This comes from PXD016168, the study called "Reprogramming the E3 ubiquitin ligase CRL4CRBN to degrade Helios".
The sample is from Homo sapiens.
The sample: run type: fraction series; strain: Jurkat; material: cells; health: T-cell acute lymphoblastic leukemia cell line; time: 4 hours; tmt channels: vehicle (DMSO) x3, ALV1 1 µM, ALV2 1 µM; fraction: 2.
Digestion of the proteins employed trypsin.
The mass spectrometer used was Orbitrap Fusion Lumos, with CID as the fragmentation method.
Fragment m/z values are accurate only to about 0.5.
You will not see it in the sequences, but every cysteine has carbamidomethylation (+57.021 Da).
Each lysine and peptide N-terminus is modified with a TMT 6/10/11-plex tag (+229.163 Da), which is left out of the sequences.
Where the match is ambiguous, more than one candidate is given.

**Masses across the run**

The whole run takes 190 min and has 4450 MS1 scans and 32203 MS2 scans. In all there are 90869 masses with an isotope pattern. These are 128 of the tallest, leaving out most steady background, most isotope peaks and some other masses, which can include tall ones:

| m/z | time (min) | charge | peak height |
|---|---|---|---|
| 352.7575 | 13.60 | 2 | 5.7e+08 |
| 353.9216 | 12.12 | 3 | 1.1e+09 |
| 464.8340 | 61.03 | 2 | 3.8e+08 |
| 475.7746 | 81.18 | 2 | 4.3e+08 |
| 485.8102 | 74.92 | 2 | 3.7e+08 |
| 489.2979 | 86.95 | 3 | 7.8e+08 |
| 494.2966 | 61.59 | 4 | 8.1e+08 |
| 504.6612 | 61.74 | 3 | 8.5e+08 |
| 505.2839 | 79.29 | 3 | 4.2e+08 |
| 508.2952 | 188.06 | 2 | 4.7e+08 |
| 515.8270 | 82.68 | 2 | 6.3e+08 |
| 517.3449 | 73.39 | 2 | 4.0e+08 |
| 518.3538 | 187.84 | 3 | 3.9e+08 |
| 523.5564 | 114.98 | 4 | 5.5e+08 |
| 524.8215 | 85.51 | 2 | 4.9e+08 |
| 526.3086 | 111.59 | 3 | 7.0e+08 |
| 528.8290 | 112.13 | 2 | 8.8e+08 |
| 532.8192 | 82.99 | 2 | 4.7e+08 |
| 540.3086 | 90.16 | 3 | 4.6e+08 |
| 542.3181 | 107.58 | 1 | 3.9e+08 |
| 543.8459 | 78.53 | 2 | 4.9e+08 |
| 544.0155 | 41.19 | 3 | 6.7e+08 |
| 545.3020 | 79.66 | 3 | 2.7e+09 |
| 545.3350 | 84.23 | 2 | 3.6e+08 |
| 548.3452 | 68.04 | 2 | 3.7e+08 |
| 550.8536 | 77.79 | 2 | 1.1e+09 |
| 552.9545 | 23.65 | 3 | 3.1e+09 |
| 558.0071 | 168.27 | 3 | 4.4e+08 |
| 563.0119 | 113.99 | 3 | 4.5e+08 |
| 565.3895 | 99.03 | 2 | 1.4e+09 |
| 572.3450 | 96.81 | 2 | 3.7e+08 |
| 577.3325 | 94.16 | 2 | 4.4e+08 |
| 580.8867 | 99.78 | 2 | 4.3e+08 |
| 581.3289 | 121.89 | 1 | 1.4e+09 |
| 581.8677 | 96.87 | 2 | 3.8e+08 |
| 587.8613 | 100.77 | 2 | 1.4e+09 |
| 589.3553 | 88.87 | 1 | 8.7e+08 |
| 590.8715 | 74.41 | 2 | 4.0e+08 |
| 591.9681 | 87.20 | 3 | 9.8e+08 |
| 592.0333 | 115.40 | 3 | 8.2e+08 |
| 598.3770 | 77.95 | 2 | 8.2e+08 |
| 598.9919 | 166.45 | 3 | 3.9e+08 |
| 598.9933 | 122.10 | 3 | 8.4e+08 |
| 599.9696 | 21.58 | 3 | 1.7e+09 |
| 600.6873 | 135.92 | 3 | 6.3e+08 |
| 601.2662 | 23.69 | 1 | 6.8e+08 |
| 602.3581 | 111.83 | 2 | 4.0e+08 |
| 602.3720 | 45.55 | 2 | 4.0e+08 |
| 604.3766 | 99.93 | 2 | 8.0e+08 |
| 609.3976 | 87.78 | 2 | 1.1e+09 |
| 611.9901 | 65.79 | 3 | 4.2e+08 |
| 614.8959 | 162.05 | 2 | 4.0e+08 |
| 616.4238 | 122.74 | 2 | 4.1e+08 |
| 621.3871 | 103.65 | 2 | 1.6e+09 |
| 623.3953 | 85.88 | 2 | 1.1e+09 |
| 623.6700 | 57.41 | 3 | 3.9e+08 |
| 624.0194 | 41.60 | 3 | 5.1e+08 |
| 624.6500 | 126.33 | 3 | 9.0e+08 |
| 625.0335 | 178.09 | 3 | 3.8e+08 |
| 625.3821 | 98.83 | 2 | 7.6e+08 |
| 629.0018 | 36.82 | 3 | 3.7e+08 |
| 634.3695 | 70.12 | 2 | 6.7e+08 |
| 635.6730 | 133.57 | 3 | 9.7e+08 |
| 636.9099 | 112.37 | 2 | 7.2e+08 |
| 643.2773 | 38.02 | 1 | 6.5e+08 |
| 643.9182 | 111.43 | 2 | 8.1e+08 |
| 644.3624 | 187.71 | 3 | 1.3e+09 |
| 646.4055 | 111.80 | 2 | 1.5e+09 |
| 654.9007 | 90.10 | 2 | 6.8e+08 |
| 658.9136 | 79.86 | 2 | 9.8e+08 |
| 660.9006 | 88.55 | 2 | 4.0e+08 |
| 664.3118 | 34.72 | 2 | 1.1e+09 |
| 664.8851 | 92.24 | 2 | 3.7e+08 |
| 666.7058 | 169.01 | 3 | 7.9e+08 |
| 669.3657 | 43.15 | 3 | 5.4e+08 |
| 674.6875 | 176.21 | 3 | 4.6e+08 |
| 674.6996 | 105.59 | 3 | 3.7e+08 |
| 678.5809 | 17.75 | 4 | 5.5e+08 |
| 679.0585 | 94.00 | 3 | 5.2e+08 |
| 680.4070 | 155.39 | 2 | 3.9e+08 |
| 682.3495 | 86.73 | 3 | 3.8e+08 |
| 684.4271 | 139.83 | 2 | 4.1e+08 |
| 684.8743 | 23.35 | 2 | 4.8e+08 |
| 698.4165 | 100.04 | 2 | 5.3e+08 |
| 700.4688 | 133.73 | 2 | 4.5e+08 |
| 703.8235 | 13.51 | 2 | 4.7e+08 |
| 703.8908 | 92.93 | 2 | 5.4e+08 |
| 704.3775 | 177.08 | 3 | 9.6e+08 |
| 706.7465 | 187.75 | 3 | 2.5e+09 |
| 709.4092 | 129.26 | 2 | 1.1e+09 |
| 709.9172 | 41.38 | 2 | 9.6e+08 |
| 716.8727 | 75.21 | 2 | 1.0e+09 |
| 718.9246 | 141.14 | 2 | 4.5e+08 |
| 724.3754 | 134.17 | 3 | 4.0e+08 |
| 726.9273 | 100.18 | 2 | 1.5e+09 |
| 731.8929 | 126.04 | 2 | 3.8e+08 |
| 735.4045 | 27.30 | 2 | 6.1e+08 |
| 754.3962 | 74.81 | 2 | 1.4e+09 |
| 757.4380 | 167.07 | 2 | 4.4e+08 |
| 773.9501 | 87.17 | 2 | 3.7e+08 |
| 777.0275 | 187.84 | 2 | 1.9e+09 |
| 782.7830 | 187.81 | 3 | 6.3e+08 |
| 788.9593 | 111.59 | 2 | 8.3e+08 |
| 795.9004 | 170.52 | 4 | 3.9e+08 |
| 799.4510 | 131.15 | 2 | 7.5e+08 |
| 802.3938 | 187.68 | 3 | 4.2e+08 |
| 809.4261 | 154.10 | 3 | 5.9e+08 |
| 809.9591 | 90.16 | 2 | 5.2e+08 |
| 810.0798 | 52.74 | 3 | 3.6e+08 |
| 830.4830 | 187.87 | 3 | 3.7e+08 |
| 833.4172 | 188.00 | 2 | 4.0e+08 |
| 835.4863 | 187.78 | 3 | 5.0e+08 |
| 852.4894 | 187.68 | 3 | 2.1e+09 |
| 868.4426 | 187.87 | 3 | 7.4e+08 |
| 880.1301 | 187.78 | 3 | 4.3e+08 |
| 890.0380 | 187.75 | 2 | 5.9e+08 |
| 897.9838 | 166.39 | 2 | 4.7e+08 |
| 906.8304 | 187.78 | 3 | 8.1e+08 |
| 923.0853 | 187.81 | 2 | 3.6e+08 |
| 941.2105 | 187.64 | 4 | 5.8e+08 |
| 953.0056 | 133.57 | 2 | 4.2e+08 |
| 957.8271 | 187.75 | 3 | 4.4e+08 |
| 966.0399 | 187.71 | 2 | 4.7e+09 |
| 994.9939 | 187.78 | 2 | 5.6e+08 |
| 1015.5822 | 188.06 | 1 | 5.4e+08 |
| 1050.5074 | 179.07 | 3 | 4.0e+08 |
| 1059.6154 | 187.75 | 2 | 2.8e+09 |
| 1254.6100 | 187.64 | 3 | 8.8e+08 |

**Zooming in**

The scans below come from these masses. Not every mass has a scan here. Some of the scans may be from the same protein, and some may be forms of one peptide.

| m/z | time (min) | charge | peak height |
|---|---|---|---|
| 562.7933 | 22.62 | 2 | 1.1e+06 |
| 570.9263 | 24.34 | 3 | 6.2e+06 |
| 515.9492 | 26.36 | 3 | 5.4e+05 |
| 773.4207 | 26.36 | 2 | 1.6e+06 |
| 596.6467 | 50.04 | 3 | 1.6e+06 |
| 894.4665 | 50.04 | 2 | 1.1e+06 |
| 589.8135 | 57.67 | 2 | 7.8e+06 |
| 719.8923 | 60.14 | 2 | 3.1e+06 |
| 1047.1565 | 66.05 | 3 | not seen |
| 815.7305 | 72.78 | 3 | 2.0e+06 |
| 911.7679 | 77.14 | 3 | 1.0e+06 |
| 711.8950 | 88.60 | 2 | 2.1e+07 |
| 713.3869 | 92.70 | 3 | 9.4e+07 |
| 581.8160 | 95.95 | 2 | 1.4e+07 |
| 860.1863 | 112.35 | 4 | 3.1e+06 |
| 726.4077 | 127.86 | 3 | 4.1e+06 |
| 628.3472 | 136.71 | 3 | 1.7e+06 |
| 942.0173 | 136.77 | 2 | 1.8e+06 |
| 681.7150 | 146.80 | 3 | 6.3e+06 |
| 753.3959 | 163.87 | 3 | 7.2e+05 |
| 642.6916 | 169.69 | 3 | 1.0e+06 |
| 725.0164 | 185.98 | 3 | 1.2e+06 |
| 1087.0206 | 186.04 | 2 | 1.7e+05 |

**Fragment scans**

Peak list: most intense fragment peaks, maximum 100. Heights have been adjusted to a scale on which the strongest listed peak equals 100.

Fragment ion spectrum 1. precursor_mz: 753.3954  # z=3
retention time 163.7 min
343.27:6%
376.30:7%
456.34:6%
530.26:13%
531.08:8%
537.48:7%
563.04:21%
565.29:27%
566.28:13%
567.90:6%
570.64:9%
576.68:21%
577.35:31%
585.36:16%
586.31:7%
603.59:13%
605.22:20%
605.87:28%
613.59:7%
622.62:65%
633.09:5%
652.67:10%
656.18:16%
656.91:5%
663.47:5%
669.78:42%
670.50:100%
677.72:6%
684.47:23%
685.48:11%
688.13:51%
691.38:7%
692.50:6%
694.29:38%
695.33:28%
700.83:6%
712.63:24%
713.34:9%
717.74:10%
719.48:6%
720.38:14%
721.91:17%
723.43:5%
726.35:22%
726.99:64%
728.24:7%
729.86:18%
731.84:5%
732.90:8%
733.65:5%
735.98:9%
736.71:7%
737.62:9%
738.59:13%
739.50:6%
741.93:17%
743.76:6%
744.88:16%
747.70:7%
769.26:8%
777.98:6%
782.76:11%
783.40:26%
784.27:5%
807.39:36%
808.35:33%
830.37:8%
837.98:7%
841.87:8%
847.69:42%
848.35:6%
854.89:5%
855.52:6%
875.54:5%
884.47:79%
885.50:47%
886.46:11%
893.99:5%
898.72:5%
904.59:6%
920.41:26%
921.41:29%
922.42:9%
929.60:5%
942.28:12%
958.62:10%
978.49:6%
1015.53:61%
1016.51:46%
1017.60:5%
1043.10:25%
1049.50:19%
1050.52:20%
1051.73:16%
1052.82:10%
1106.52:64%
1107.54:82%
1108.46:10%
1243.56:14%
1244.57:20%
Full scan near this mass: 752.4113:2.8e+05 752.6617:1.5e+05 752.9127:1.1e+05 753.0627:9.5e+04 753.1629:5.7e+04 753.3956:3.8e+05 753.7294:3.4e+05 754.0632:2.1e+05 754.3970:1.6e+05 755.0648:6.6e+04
Fragment matches: 343.27 = b1 | 456.34 = b2 | 565.29 = y4 | 566.28 = y4 13C | 576.68 = b8 2+ | 585.36 = b3 | 586.31 = b3 13C | 605.22 = b9 2+ | 622.62 = y10 2+ | 669.78 = b10 2+ | 684.47 = b4 | 685.48 = b4 13C | 688.13 = y11 2+ | 694.29 = y5 | 726.35 = b11 2+ | 783.40 = b12 2+ | 807.39 = y6 | 847.69 = b13 2+ | 884.47 = b6 | 885.50 = b6 13C | 920.41 = y7 | 958.62 = y16 2+ | 1015.53 = b7 | 1016.51 = b7 13C | 1049.50 = y8 | 1106.52 = y9 | 1243.56 = y10
Sequence: LIEVAEMHGELIEFNER (firm, 99%)
Protein: Sorting nexin-29 (SNX29, Q8TEQ0)

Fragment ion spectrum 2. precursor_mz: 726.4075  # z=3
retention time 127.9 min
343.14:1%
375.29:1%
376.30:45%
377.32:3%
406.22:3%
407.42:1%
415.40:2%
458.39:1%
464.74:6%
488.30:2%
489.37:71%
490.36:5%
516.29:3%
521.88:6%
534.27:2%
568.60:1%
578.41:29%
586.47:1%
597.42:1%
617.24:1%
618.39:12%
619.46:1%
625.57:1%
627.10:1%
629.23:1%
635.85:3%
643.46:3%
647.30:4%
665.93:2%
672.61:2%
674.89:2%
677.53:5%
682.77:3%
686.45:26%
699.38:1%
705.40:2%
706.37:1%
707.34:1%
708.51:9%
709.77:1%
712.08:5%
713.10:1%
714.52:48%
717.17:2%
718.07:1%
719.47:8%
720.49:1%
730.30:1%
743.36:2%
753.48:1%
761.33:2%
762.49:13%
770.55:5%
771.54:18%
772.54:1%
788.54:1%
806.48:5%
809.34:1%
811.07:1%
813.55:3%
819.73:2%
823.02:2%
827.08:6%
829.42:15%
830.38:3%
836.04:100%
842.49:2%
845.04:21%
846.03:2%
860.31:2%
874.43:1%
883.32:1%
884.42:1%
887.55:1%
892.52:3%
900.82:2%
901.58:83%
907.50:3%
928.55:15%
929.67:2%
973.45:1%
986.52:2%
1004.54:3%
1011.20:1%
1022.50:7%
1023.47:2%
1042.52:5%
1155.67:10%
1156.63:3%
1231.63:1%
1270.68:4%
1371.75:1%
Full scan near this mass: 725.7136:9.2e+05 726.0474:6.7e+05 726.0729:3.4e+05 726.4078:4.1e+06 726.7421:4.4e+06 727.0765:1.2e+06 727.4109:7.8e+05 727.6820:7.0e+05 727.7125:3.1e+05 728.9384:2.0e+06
Fragment matches: 376.30 = y1 | 377.32 = y1 13C | 489.37 = y2 | 490.36 = y2 13C | 521.88 = b8 2+ | 578.41 = b9 2+ | 618.39 = y3 | 619.46 = y3 13C | 635.85 = b10 2+ | 643.46 = b4 | 677.53 = b11-H2O 2+ | 686.45 = b11 2+ | 719.47 = y4 | 720.49 = y4 13C | 771.54 = b13-H2O 2+ | 806.48 = y5 | 829.42 = b6 | 830.38 = b6 13C | 836.04 = b14-H2O 2+ | 845.04 = b14 2+ | 892.52 = b15-H2O 2+ | 901.58 = b15 2+ | 907.50 = y6 | 928.55 = b7 | 929.67 = b7 13C | 1004.54 = y7-H2O | 1022.50 = y7 | 1023.47 = y7 13C | 1042.52 = b8 | 1155.67 = b9 | 1156.63 = b9 13C | 1270.68 = b10
Sequence: DLNASVVNIDTSTEIK (firm, 99%)
Protein: tRNA (32-2'-O)-methyltransferase regulator THADA (THADA, Q6YHU6)

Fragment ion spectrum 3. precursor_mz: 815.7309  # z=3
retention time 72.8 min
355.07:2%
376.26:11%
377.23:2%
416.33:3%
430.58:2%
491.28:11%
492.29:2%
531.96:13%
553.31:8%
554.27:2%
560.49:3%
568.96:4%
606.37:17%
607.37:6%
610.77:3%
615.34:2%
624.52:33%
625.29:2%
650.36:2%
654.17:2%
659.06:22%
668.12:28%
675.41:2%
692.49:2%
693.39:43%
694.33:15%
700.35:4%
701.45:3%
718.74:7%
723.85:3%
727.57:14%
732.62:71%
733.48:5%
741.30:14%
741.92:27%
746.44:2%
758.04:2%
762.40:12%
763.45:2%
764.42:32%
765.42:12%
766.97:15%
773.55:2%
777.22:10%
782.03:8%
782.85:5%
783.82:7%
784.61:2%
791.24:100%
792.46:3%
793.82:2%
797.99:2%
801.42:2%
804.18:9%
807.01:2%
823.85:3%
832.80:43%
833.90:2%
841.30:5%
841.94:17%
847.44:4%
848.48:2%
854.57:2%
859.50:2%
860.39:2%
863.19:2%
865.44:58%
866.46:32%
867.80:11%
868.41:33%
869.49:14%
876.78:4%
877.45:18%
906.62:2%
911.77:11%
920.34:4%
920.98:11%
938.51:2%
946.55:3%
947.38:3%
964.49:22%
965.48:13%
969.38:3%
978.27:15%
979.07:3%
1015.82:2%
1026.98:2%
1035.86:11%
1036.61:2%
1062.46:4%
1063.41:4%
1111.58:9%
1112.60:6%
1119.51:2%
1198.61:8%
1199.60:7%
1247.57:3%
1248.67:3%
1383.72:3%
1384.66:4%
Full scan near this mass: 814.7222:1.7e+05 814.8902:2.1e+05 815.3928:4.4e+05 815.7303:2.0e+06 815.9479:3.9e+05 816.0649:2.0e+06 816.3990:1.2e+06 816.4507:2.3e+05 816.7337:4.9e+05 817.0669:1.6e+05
Fragment matches: 376.26 = y1 | 377.23 = y1 13C | 416.33 = b2 | 491.28 = y2 | 492.29 = y2 13C | 531.96 = b7 2+ | 553.31 = b3 | 554.27 = b3 13C | 606.37 = y3 | 607.37 = y3 13C | 624.52 = b9 2+ | 659.06 = b10-H2O 2+ | 668.12 = b10 2+ | 675.41 = y4-H2O | 692.49 = y11 2+ | 693.39 = y4 | 694.33 = y4 13C | 700.35 = b4 | 732.62 = b11-H2O 2+ | 764.42 = y5 | 765.42 = y5 13C | 791.24 = b12 2+ | 847.44 = y6-H2O | 848.48 = y6-H2O 13C | 860.39 = b5 | 865.44 = y6 | 866.46 = y6 13C | 946.55 = y7-H2O | 964.49 = y7 | 965.48 = y7 13C | 978.27 = b16 2+ | 1035.86 = b17 2+ | 1062.46 = b7 | 1111.58 = y8 | 1112.60 = y8 13C | 1119.51 = b8 | 1198.61 = y9 | 1199.60 = y9 13C | 1247.57 = b9 | 1383.72 = y11
Sequence: SVHFCSDGQSFVTASDDK (firm, 99%)
Protein: POC1 centriolar protein homolog A (POC1A, Q8NBT0)

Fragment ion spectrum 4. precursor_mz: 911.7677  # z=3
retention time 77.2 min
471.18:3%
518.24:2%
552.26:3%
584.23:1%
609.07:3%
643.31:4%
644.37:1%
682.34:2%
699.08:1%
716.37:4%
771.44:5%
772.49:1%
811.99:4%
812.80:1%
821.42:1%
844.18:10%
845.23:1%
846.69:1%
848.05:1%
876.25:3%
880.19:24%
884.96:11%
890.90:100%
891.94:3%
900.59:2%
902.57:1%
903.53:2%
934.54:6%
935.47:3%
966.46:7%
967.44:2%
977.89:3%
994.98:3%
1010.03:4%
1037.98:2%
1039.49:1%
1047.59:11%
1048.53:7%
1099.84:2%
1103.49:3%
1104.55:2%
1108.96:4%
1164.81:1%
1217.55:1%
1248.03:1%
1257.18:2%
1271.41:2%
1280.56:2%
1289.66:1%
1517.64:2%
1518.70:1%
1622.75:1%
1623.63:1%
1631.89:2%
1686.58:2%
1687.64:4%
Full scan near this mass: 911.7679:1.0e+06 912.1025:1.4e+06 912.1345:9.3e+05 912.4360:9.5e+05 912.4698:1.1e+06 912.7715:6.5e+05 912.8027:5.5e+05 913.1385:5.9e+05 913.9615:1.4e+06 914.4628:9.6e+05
Fragment matches: 552.26 = y9 2+ | 609.07 = y10 2+ | 643.31 = b4 | 644.37 = b4 13C | 771.44 = b5 | 772.49 = b5 13C | 844.18 = y14 2+ | 934.54 = b6 | 935.47 = b6 13C | 966.46 = y8 | 967.44 = y8 13C | 1047.59 = b7 | 1048.53 = b7 13C | 1280.56 = b20 2+ | 1517.64 = b11 | 1518.70 = b11 13C
Sequence: VQADQYIPEEDIHGEM[Oxidation]DTIER (firm, 99%)
Protein: MICAL-like protein 1 (MICALL1, Q8N3F8)

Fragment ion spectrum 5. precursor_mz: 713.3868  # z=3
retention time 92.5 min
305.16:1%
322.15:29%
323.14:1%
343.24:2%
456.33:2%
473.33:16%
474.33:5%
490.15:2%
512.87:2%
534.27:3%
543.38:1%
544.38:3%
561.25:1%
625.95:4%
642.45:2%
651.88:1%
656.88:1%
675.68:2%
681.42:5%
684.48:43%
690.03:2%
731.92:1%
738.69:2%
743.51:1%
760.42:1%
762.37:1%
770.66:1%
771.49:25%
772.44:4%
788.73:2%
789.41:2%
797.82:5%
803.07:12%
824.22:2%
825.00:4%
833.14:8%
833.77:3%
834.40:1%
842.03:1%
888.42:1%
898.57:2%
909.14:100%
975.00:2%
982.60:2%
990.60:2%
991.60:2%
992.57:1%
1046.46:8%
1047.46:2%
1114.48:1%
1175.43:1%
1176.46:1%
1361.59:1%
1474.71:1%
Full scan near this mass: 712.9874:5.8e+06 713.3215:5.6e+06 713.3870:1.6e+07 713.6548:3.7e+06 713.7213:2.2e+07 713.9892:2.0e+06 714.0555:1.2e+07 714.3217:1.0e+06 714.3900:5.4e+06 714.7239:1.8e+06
Fragment matches: 322.15 = y2 | 534.27 = y4 | 625.95 = b9 2+ | 642.45 = b4 | 684.48 = y11 2+ | 738.69 = b11 2+ | 771.49 = b5 | 772.44 = b5 13C | 789.41 = y13-H2O 2+ | 803.07 = b12 2+ | 833.14 = y14-H2O 2+ | 898.57 = y15 2+ | 909.14 = b14 2+
Sequence: LISVEPRPEQPEPDFR (firm, 99%)
Protein: Unconventional myosin-Ig (MYO1G, B0I1T2)

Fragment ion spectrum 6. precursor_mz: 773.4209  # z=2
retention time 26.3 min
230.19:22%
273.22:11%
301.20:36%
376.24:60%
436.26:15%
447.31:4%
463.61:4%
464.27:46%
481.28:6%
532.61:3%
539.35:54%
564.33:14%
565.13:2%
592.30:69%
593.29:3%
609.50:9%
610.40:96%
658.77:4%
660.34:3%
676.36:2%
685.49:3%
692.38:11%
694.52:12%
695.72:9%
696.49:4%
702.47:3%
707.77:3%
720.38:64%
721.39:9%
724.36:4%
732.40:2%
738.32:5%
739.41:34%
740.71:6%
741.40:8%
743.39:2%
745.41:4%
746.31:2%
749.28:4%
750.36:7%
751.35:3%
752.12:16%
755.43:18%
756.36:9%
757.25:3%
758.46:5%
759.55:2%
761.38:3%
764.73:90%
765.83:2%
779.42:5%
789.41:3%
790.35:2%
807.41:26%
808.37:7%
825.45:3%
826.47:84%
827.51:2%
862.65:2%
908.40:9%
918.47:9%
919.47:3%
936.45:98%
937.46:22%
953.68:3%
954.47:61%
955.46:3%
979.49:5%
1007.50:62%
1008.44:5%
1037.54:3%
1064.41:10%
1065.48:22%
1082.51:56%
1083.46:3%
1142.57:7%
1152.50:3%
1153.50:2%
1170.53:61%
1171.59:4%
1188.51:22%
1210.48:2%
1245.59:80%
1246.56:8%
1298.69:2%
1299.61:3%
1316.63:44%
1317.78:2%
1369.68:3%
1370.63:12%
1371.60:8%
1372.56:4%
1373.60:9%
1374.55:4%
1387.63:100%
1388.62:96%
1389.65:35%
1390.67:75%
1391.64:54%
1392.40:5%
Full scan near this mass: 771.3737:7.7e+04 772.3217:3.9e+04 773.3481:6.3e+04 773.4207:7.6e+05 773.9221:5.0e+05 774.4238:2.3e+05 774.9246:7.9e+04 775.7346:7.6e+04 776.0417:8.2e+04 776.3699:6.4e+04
Fragment matches: 273.22 = a1 | 301.20 = b1 | 376.24 = y1 | 436.26 = a2 | 464.27 = b2 | 539.35 = y2 | 564.33 = a3 | 592.30 = b3 | 610.40 = y3 | 692.38 = a4 | 702.47 = b4-H2O | 720.38 = b4 | 739.41 = y4 | 764.73 = p-H2O 2+ | 779.42 = a5 | 789.41 = b5-H2O | 807.41 = b5 | 826.47 = y5 | 827.51 = y5 13C | 918.47 = b6-H2O | 936.45 = b6 | 954.47 = y6 | 955.46 = y6 13C | 979.49 = a7 | 1007.50 = b7 | 1008.44 = b7 13C | 1065.48 = y7-NH3 | 1082.51 = y7 | 1083.46 = y7 13C | 1142.57 = a8 | 1152.50 = b8-H2O | 1170.53 = b8 | 1171.59 = b8 13C | 1245.59 = y8 | 1246.56 = y8 13C
Sequence: AYQQSEAYK (firm, 99%)
Protein: SWI/SNF-related matrix-associated actin-dependent regulator of chromatin subfamily E member 1-related (HMG20B, Q9P0W2)

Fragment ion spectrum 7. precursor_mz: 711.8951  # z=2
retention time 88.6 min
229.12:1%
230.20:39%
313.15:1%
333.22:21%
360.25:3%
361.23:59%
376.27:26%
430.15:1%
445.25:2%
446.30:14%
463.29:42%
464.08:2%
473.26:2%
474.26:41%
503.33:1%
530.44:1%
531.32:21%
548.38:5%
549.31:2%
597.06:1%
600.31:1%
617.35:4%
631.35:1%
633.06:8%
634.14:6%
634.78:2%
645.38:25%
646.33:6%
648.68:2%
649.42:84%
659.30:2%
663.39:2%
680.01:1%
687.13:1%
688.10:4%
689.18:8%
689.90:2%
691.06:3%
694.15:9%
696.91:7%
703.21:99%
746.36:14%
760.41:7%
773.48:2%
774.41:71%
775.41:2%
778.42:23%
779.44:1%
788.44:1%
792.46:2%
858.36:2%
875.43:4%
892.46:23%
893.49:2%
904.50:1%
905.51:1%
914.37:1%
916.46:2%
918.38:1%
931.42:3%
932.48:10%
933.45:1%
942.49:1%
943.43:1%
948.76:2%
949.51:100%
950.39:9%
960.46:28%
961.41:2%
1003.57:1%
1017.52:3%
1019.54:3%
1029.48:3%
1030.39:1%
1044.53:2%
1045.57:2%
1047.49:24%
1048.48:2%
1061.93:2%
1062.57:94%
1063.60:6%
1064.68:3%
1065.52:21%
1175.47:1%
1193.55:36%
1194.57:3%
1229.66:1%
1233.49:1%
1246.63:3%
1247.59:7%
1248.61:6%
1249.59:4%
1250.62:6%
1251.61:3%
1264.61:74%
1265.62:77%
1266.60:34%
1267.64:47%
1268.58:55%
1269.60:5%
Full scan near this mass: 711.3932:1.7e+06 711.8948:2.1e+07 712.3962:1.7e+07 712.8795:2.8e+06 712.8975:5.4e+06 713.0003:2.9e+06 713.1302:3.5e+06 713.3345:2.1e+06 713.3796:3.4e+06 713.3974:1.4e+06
Fragment matches: 333.22 = a1 | 361.23 = b1 | 376.27 = y1 | 445.25 = y2-H2O | 446.30 = a2 or y2-NH3 | 463.29 = y2 | 474.26 = b2 | 531.32 = b3 | 617.35 = a4 | 645.38 = b4 | 646.33 = b4 13C | 649.42 = y3 | 703.21 = p-H2O 2+ | 746.36 = a5 | 760.41 = y4-H2O | 774.41 = b5 | 775.41 = b5 13C | 778.42 = y4 | 779.44 = y4 13C | 875.43 = y5-NH3 | 892.46 = y5 | 893.49 = y5 13C | 931.42 = y6-H2O | 932.48 = y6-NH3 or a6 | 949.51 = y6 | 950.39 = y6 13C | 960.46 = b6 | 961.41 = b6 13C | 1019.54 = a7 | 1029.48 = b7-H2O | 1045.57 = y7-NH3 | 1047.49 = b7 | 1048.48 = b7 13C | 1062.57 = y7 | 1063.60 = y7 13C
Sequence: MLGNEWSK (firm, 99%)
Protein: High mobility group protein 20A (HMG20A, Q9NP66)

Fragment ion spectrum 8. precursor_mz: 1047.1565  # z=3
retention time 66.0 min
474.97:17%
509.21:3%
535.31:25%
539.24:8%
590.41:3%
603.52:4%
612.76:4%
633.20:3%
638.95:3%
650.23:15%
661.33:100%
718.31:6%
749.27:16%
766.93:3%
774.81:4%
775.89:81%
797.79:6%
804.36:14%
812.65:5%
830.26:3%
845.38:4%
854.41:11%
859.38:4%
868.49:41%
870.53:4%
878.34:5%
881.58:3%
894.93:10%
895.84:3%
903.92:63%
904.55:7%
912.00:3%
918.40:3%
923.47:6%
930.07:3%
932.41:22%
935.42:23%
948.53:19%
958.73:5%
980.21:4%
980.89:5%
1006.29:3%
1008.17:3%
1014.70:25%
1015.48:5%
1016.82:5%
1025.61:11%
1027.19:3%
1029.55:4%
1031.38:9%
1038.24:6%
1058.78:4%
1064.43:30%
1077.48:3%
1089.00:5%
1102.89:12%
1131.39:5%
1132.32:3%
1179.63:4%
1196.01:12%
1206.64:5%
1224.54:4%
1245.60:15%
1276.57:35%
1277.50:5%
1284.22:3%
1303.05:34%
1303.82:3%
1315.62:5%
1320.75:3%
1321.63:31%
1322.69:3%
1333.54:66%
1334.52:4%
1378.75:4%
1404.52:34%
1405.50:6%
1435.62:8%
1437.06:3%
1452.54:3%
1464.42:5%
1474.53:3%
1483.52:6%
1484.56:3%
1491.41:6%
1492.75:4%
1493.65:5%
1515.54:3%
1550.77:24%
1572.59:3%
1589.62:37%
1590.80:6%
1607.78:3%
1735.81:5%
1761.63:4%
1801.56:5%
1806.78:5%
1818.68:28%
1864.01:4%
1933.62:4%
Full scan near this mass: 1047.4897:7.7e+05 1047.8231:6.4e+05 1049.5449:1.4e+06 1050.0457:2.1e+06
Fragment matches: 474.97 = b4 2+ | 535.31 = y4 | 539.24 = b5 2+ | 633.20 = y5-NH3 | 650.23 = y5 | 661.33 = b7 2+ | 718.31 = b9 2+ | 749.27 = y6 | 775.89 = b10 2+ | 804.36 = b11 2+ | 868.49 = b12 2+ | 878.34 = y7 | 894.93 = b13-H2O 2+ | 903.92 = b13 2+ | 932.41 = b14 2+ | 935.42 = y8 | 948.53 = b4 | 980.89 = b15 2+ | 1064.43 = y9 | 1077.48 = b5 | 1102.89 = b17 2+ | 1196.01 = b19 2+ | 1206.64 = b6 | 1245.60 = b20 2+ | 1276.57 = y11 | 1277.50 = y11 13C | 1303.05 = b21 2+ | 1321.63 = b7 | 1322.69 = b7 13C | 1333.54 = y12 | 1334.52 = y12 13C | 1378.75 = b8 | 1404.52 = y13 | 1405.50 = y13 13C | 1435.62 = b9 | 1515.54 = y14-NH3 | 1550.77 = b10 | 1572.59 = y15-NH3 | 1589.62 = y15 | 1607.78 = b11 | 1735.81 = b12 | 1761.63 = y17 | 1806.78 = b13 | 1818.68 = y18
Sequence: KFVDEEDGGDGQAGPDEGEVDSCLR (firm, 99%)
Protein: Actin-related protein 2/3 complex subunit 5 (ARPC5, O15511)

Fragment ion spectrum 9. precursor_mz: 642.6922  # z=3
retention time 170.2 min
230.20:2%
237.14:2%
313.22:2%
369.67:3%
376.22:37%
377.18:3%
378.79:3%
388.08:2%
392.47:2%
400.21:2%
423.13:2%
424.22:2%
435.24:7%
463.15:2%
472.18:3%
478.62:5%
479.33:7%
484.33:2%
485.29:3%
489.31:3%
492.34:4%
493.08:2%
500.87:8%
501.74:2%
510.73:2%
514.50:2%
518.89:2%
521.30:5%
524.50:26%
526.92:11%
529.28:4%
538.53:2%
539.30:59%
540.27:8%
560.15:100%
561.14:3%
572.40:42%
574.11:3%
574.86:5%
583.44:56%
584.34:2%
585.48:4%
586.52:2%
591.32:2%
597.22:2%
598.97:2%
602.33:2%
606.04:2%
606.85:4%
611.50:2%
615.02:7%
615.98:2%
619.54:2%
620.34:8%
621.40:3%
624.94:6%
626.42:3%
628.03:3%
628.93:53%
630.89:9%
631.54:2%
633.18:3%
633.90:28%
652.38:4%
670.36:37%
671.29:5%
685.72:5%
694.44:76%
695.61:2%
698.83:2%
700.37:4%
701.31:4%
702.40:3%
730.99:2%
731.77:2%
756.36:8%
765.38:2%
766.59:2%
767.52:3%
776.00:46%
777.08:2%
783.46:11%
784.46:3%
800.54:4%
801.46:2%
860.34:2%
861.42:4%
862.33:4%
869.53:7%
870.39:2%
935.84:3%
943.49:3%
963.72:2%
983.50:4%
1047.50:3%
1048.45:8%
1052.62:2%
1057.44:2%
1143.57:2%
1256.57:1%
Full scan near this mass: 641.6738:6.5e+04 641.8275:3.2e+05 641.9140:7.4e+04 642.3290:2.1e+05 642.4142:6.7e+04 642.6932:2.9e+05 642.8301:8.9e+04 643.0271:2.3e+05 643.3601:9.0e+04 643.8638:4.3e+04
Fragment matches: 376.22 = y1 | 377.18 = y1 13C | 378.79 = b6 2+ | 435.24 = b7 2+ | 492.34 = b8 2+ | 521.30 = y2-H2O | 529.28 = y6 2+ | 539.30 = y2 | 540.27 = y2 13C | 572.40 = b9 2+ | 628.93 = b10 2+ | 633.90 = y8-NH3 2+ | 652.38 = y3-H2O | 670.36 = y3 | 671.29 = y3 13C | 694.44 = b11 2+ | 756.36 = b6 | 776.00 = b12 2+ | 783.46 = y4 | 784.46 = y4 13C | 869.53 = b7 | 870.39 = b7 13C | 943.49 = y5 | 983.50 = b8 | 1057.44 = y6 | 1143.57 = b9
Sequence: AGSPTLLNCLMYK (firm, 99%)
Protein: Dolichyl-diphosphooligosaccharide--protein glycosyltransferase subunit STT3B (STT3B, Q8TCJ2)

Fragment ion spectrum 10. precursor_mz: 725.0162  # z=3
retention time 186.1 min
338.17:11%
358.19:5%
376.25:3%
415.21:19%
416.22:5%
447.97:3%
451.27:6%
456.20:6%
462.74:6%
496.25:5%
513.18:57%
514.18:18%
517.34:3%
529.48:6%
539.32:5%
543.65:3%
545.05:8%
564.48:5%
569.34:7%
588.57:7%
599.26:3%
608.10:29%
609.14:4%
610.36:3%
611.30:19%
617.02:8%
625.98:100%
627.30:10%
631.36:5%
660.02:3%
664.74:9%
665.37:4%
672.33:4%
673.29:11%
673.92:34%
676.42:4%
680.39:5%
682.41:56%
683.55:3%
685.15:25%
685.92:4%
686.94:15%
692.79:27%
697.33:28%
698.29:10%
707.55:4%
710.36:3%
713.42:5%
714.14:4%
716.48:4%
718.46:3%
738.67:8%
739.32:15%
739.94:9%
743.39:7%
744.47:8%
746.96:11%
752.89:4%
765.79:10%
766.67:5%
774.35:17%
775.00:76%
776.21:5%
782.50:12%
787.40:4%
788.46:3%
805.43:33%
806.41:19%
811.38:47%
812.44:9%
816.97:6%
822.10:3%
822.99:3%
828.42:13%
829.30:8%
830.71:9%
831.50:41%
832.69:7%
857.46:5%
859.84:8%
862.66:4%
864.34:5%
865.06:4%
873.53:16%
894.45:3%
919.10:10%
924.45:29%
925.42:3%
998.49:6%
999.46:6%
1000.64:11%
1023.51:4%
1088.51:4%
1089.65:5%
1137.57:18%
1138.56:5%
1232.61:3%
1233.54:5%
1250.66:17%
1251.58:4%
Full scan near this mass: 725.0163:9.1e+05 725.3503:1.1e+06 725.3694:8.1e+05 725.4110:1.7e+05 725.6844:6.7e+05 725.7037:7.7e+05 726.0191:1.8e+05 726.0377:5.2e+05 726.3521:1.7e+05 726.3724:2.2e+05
Fragment matches: 358.19 = y3-H3PO4 | 376.25 = a2 | 415.21 = y4-H3PO4 | 416.22 = y4-H3PO4 13C | 456.20 = y3 | 513.18 = y4 | 514.18 = y4 13C | 517.34 = b3 | 599.26 = y6-H3PO4 | 627.30 = y11-H2O 2+ | 631.36 = b4 | 673.29 = b11 2+ | 685.15 = y12 2+ | 692.79 = p-H3PO4 3+ | 697.33 = y6 | 698.29 = y6 13C | 718.46 = b5 | 739.32 = b12 2+ | 774.35 = b13 2+ | 787.40 = b6-H2O | 805.43 = b6 | 806.41 = b6 13C | 828.42 = y7 | 829.30 = y7 13C | 859.84 = b15 2+ | 924.45 = y8-NH3 | 925.42 = y8-NH3 13C | 998.49 = y9 | 1088.51 = b8 | 1232.61 = b10
Sequence: SSLNSSPWSGLMALGNS[Phospho]R (firm, 98%)
Protein: Dolichyl-diphosphooligosaccharide--protein glycosyltransferase subunit STT3B (STT3B, Q8TCJ2)

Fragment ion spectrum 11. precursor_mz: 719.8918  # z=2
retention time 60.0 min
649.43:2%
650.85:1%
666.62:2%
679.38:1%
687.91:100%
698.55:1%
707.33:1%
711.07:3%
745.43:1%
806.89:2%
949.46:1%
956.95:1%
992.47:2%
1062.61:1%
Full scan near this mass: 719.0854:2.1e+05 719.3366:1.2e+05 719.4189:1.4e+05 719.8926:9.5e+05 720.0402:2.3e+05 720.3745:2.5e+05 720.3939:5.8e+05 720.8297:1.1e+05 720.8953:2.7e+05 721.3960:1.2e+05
Fragment matches: 711.07 = p-H2O 2+
Sequence: M[Oxidation]LGNEWSK (good, 90%)
Protein: High mobility group protein 20A (HMG20A, Q9NP66)

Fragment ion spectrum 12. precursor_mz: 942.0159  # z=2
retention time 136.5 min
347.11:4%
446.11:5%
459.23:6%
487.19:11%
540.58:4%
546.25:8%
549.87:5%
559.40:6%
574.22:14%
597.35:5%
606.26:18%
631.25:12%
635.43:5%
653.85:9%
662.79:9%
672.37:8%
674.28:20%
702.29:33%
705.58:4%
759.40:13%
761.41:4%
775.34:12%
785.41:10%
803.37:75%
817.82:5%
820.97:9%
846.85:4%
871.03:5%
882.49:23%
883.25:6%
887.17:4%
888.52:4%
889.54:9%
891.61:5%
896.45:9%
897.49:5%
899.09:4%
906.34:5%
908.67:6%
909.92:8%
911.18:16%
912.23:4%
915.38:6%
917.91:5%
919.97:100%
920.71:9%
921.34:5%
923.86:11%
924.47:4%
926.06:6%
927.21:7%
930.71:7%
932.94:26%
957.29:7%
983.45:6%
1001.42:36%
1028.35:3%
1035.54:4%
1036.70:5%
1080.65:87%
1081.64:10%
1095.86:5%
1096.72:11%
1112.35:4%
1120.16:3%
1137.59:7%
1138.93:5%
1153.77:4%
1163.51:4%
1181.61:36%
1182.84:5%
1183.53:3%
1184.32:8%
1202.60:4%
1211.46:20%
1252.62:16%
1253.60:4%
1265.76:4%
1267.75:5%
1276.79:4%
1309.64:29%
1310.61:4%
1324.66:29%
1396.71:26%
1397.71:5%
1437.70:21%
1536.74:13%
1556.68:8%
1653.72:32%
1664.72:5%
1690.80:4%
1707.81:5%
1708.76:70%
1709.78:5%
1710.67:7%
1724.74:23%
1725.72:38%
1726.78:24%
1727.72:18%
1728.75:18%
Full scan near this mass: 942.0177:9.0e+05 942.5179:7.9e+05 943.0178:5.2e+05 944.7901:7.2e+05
Fragment matches: 347.11 = y3 | 446.11 = y4 | 459.23 = a2 | 487.19 = b2 | 546.25 = a3 | 559.40 = y5 | 574.22 = b3 | 631.25 = b4 | 672.37 = y6 | 674.28 = a5 | 702.29 = b5 | 775.34 = a6 | 785.41 = y7 | 803.37 = b6 | 882.49 = y8 | 932.94 = p-H2O 2+ | 1001.42 = b8 | 1080.65 = y10 | 1081.64 = y10 13C | 1181.61 = y11 | 1183.53 = a10 | 1211.46 = b10 | 1252.62 = y12 | 1253.60 = y12 13C | 1309.64 = y13 | 1310.61 = y13 13C | 1324.66 = b11 | 1396.71 = y14 | 1397.71 = y14 13C | 1437.70 = b12 | 1536.74 = b13 | 1556.68 = y15 | 1690.80 = b15-H2O | 1708.76 = b15 | 1709.78 = b15 13C
Sequence: PCSGATPTPLLLVGDR (firm, 99%)
Protein: MICAL-like protein 1 (MICALL1, Q8N3F8)

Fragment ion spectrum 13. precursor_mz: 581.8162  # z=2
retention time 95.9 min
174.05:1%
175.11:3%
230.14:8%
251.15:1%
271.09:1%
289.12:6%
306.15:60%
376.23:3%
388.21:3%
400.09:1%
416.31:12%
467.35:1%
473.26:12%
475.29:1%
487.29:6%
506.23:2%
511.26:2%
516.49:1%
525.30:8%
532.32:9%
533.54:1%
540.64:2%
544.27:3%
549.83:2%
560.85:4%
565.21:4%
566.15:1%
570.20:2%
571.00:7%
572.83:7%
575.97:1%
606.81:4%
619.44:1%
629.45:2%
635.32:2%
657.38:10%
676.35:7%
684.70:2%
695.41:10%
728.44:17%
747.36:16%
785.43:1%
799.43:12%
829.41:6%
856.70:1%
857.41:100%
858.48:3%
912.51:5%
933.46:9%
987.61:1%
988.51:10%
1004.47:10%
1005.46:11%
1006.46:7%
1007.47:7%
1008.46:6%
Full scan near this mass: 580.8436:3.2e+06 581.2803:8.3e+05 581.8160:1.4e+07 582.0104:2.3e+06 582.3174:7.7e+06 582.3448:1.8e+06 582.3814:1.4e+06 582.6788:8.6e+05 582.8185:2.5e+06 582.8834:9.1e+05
Fragment matches: 175.11 = y1 | 289.12 = y2-NH3 | 306.15 = y2 | 388.21 = a1 | 416.31 = b1 | 487.29 = b2 | 544.27 = b3 | 572.83 = p-H2O 2+ | 629.45 = a4 | 657.38 = b4 | 676.35 = y6 | 728.44 = b5 | 747.36 = y7 | 829.41 = a6 | 857.41 = b6 | 858.48 = b6 13C | 988.51 = b7
Sequence: WAGLAEMR (firm, 99%)
Protein: Ubiquitin thioesterase otulin (OTULIN, Q96BN8)

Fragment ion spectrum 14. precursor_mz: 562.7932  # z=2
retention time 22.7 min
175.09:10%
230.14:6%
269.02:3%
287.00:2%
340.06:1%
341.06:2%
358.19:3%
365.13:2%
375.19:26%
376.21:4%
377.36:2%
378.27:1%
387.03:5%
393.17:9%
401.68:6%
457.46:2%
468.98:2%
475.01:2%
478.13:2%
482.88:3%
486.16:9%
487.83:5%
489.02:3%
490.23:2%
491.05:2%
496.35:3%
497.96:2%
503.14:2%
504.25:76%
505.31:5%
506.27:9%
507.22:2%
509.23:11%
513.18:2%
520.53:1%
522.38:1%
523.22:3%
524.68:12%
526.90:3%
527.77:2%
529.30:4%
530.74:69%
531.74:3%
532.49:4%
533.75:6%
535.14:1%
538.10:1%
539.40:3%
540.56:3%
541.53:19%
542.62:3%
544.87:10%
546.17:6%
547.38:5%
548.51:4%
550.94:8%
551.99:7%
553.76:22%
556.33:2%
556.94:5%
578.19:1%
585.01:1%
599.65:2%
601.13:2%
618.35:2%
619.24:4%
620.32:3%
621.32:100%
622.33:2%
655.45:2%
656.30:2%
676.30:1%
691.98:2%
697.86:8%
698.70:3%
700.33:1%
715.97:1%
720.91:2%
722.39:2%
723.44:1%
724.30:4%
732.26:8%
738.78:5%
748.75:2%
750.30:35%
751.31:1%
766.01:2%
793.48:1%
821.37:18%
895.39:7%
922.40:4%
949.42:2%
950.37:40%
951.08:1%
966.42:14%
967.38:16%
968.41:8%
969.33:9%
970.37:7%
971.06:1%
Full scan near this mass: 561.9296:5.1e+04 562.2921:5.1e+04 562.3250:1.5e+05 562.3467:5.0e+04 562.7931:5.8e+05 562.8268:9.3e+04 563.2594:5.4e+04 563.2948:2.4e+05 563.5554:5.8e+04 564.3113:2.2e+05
Fragment matches: 175.09 = y1 | 365.13 = a1 | 375.19 = y3 | 376.21 = y3 13C | 393.17 = b1 | 486.16 = y4-H2O | 504.25 = y4 | 505.31 = y4 13C | 506.27 = b2 | 507.22 = b2 13C | 553.76 = p-H2O 2+ | 601.13 = y5-H2O | 619.24 = y5 | 621.32 = b3 | 622.33 = b3 13C | 722.39 = a4 | 732.26 = y6 | 750.30 = b4 | 751.31 = b4 13C | 821.37 = b5 | 922.40 = a6 | 950.37 = b6
Sequence: YLDEAER (firm, 99%)
Protein: SWI/SNF-related matrix-associated actin-dependent regulator of chromatin subfamily E member 1-related (HMG20B, Q9P0W2)

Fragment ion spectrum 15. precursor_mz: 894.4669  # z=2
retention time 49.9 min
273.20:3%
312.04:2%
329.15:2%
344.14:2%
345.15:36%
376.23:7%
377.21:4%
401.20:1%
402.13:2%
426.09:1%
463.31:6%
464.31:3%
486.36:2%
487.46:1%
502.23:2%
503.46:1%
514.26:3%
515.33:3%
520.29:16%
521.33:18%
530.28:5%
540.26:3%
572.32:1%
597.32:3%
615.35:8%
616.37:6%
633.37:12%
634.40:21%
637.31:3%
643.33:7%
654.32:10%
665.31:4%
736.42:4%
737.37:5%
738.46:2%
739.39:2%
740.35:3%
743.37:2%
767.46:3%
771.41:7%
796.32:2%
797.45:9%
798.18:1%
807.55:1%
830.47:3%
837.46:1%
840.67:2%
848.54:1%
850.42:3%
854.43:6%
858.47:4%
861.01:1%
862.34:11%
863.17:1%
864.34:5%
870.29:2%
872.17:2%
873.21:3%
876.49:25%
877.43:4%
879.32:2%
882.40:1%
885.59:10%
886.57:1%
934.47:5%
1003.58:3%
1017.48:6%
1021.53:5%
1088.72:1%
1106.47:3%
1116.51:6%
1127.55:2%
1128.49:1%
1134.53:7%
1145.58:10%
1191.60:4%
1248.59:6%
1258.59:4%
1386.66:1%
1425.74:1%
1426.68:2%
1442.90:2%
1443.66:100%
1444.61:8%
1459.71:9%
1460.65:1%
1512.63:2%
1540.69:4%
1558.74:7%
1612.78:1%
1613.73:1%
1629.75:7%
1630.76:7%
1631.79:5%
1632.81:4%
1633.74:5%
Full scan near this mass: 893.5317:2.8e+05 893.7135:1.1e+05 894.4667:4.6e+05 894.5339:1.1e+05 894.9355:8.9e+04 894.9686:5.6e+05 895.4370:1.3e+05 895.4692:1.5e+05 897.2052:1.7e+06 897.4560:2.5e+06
Fragment matches: 329.15 = y3 | 345.15 = b1 | 502.23 = a3 | 530.28 = b3 | 540.26 = y5 | 597.32 = y6 | 615.35 = a4 | 637.31 = y7-NH3 | 643.33 = b4 | 654.32 = y7 | 767.46 = y8 | 771.41 = b5 | 854.43 = y9 | 885.59 = p-H2O 2+ | 934.47 = b6 | 1003.58 = b7-H2O | 1017.48 = y10 | 1021.53 = b7 | 1116.51 = b8-H2O | 1134.53 = b8 | 1145.58 = y11 | 1191.60 = b9 | 1248.59 = b10 | 1258.59 = y12 | 1426.68 = y14-NH3 | 1443.66 = y14 | 1444.61 = y14 13C | 1459.71 = b12 | 1460.65 = b12 13C
Sequence: N[Deamidated]GQIQYSIGGPNPGR (firm, 99%)
Protein: NHL repeat-containing protein 2 (NHLRC2, Q8NBF2)

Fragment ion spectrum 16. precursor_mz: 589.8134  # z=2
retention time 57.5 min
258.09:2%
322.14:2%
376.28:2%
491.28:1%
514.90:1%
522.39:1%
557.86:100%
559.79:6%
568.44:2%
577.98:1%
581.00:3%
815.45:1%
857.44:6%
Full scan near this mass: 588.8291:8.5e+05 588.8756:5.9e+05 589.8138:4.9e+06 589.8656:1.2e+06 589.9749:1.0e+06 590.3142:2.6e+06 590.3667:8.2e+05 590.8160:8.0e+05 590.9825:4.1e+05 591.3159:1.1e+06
Fragment matches: 322.14 = y2 | 581.00 = p-H2O 2+ | 857.44 = b6
Sequence: WAGLAEM[Oxidation]R (good, 90%)
Protein: Ubiquitin thioesterase otulin (OTULIN, Q96BN8)

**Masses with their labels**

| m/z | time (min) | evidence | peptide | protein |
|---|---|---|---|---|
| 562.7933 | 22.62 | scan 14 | YLDEAER | HMG20B |
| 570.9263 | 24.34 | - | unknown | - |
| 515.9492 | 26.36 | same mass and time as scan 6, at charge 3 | AYQQSEAYK | HMG20B |
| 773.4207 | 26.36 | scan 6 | AYQQSEAYK | HMG20B |
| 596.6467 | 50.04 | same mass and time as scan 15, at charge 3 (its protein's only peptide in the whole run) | N[Deamidated]GQIQYSIGGPNPGR | NHLRC2 (rests on one peptide) |
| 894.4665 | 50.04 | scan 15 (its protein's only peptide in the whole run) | N[Deamidated]GQIQYSIGGPNPGR | NHLRC2 (rests on one peptide) |
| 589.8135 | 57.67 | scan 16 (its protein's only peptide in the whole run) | WAGLAEM[Oxidation]R | OTULIN (rests on one peptide) |
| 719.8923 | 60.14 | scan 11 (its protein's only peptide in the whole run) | M[Oxidation]LGNEWSK | HMG20A (rests on one peptide) |
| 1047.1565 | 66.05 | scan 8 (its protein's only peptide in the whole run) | KFVDEEDGGDGQAGPDEGEVDSCLR | ARPC5 (rests on one peptide) |
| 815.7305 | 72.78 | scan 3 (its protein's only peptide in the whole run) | SVHFCSDGQSFVTASDDK | POC1A (rests on one peptide) |
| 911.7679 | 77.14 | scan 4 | VQADQYIPEEDIHGEM[Oxidation]DTIER | MICALL1 |
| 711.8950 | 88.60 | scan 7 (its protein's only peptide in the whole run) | MLGNEWSK | HMG20A (rests on one peptide) |
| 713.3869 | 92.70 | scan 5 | LISVEPRPEQPEPDFR | MYO1G |
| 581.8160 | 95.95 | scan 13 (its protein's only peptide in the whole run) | WAGLAEMR | OTULIN (rests on one peptide) |
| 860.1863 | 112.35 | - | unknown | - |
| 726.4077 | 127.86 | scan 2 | DLNASVVNIDTSTEIK | THADA |
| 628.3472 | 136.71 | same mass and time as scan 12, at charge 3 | PCSGATPTPLLLVGDR | MICALL1 |
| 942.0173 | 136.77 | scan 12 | PCSGATPTPLLLVGDR | MICALL1 |
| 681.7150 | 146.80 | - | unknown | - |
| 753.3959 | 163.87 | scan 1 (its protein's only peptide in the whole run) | LIEVAEMHGELIEFNER | SNX29 (rests on one peptide) |
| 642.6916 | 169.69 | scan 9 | AGSPTLLNCLMYK | STT3B |
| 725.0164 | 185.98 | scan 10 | SSLNSSPWSGLMALGNS[Phospho]R | STT3B |
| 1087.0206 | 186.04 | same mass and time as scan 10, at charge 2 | SSLNSSPWSGLMALGNS[Phospho]R | STT3B |

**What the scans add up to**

- Scans 4 and 12: 2 peptides of MICAL-like protein 1 (MICALL1, Q8N3F8). These scans cover residues 596-611 and 673-693 of its 863 residues.
- Scans 6 and 14: 2 peptides of SWI/SNF-related matrix-associated actin-dependent regulator of chromatin subfamily E member 1-related (HMG20B, Q9P0W2). These scans cover residues 119-125 and 136-144 of its 317 residues.
- Scans 9 and 10: 2 peptides of Dolichyl-diphosphooligosaccharide--protein glycosyltransferase subunit STT3B (STT3B, Q8TCJ2). These scans cover residues 13-30 and 707-719 of its 826 residues.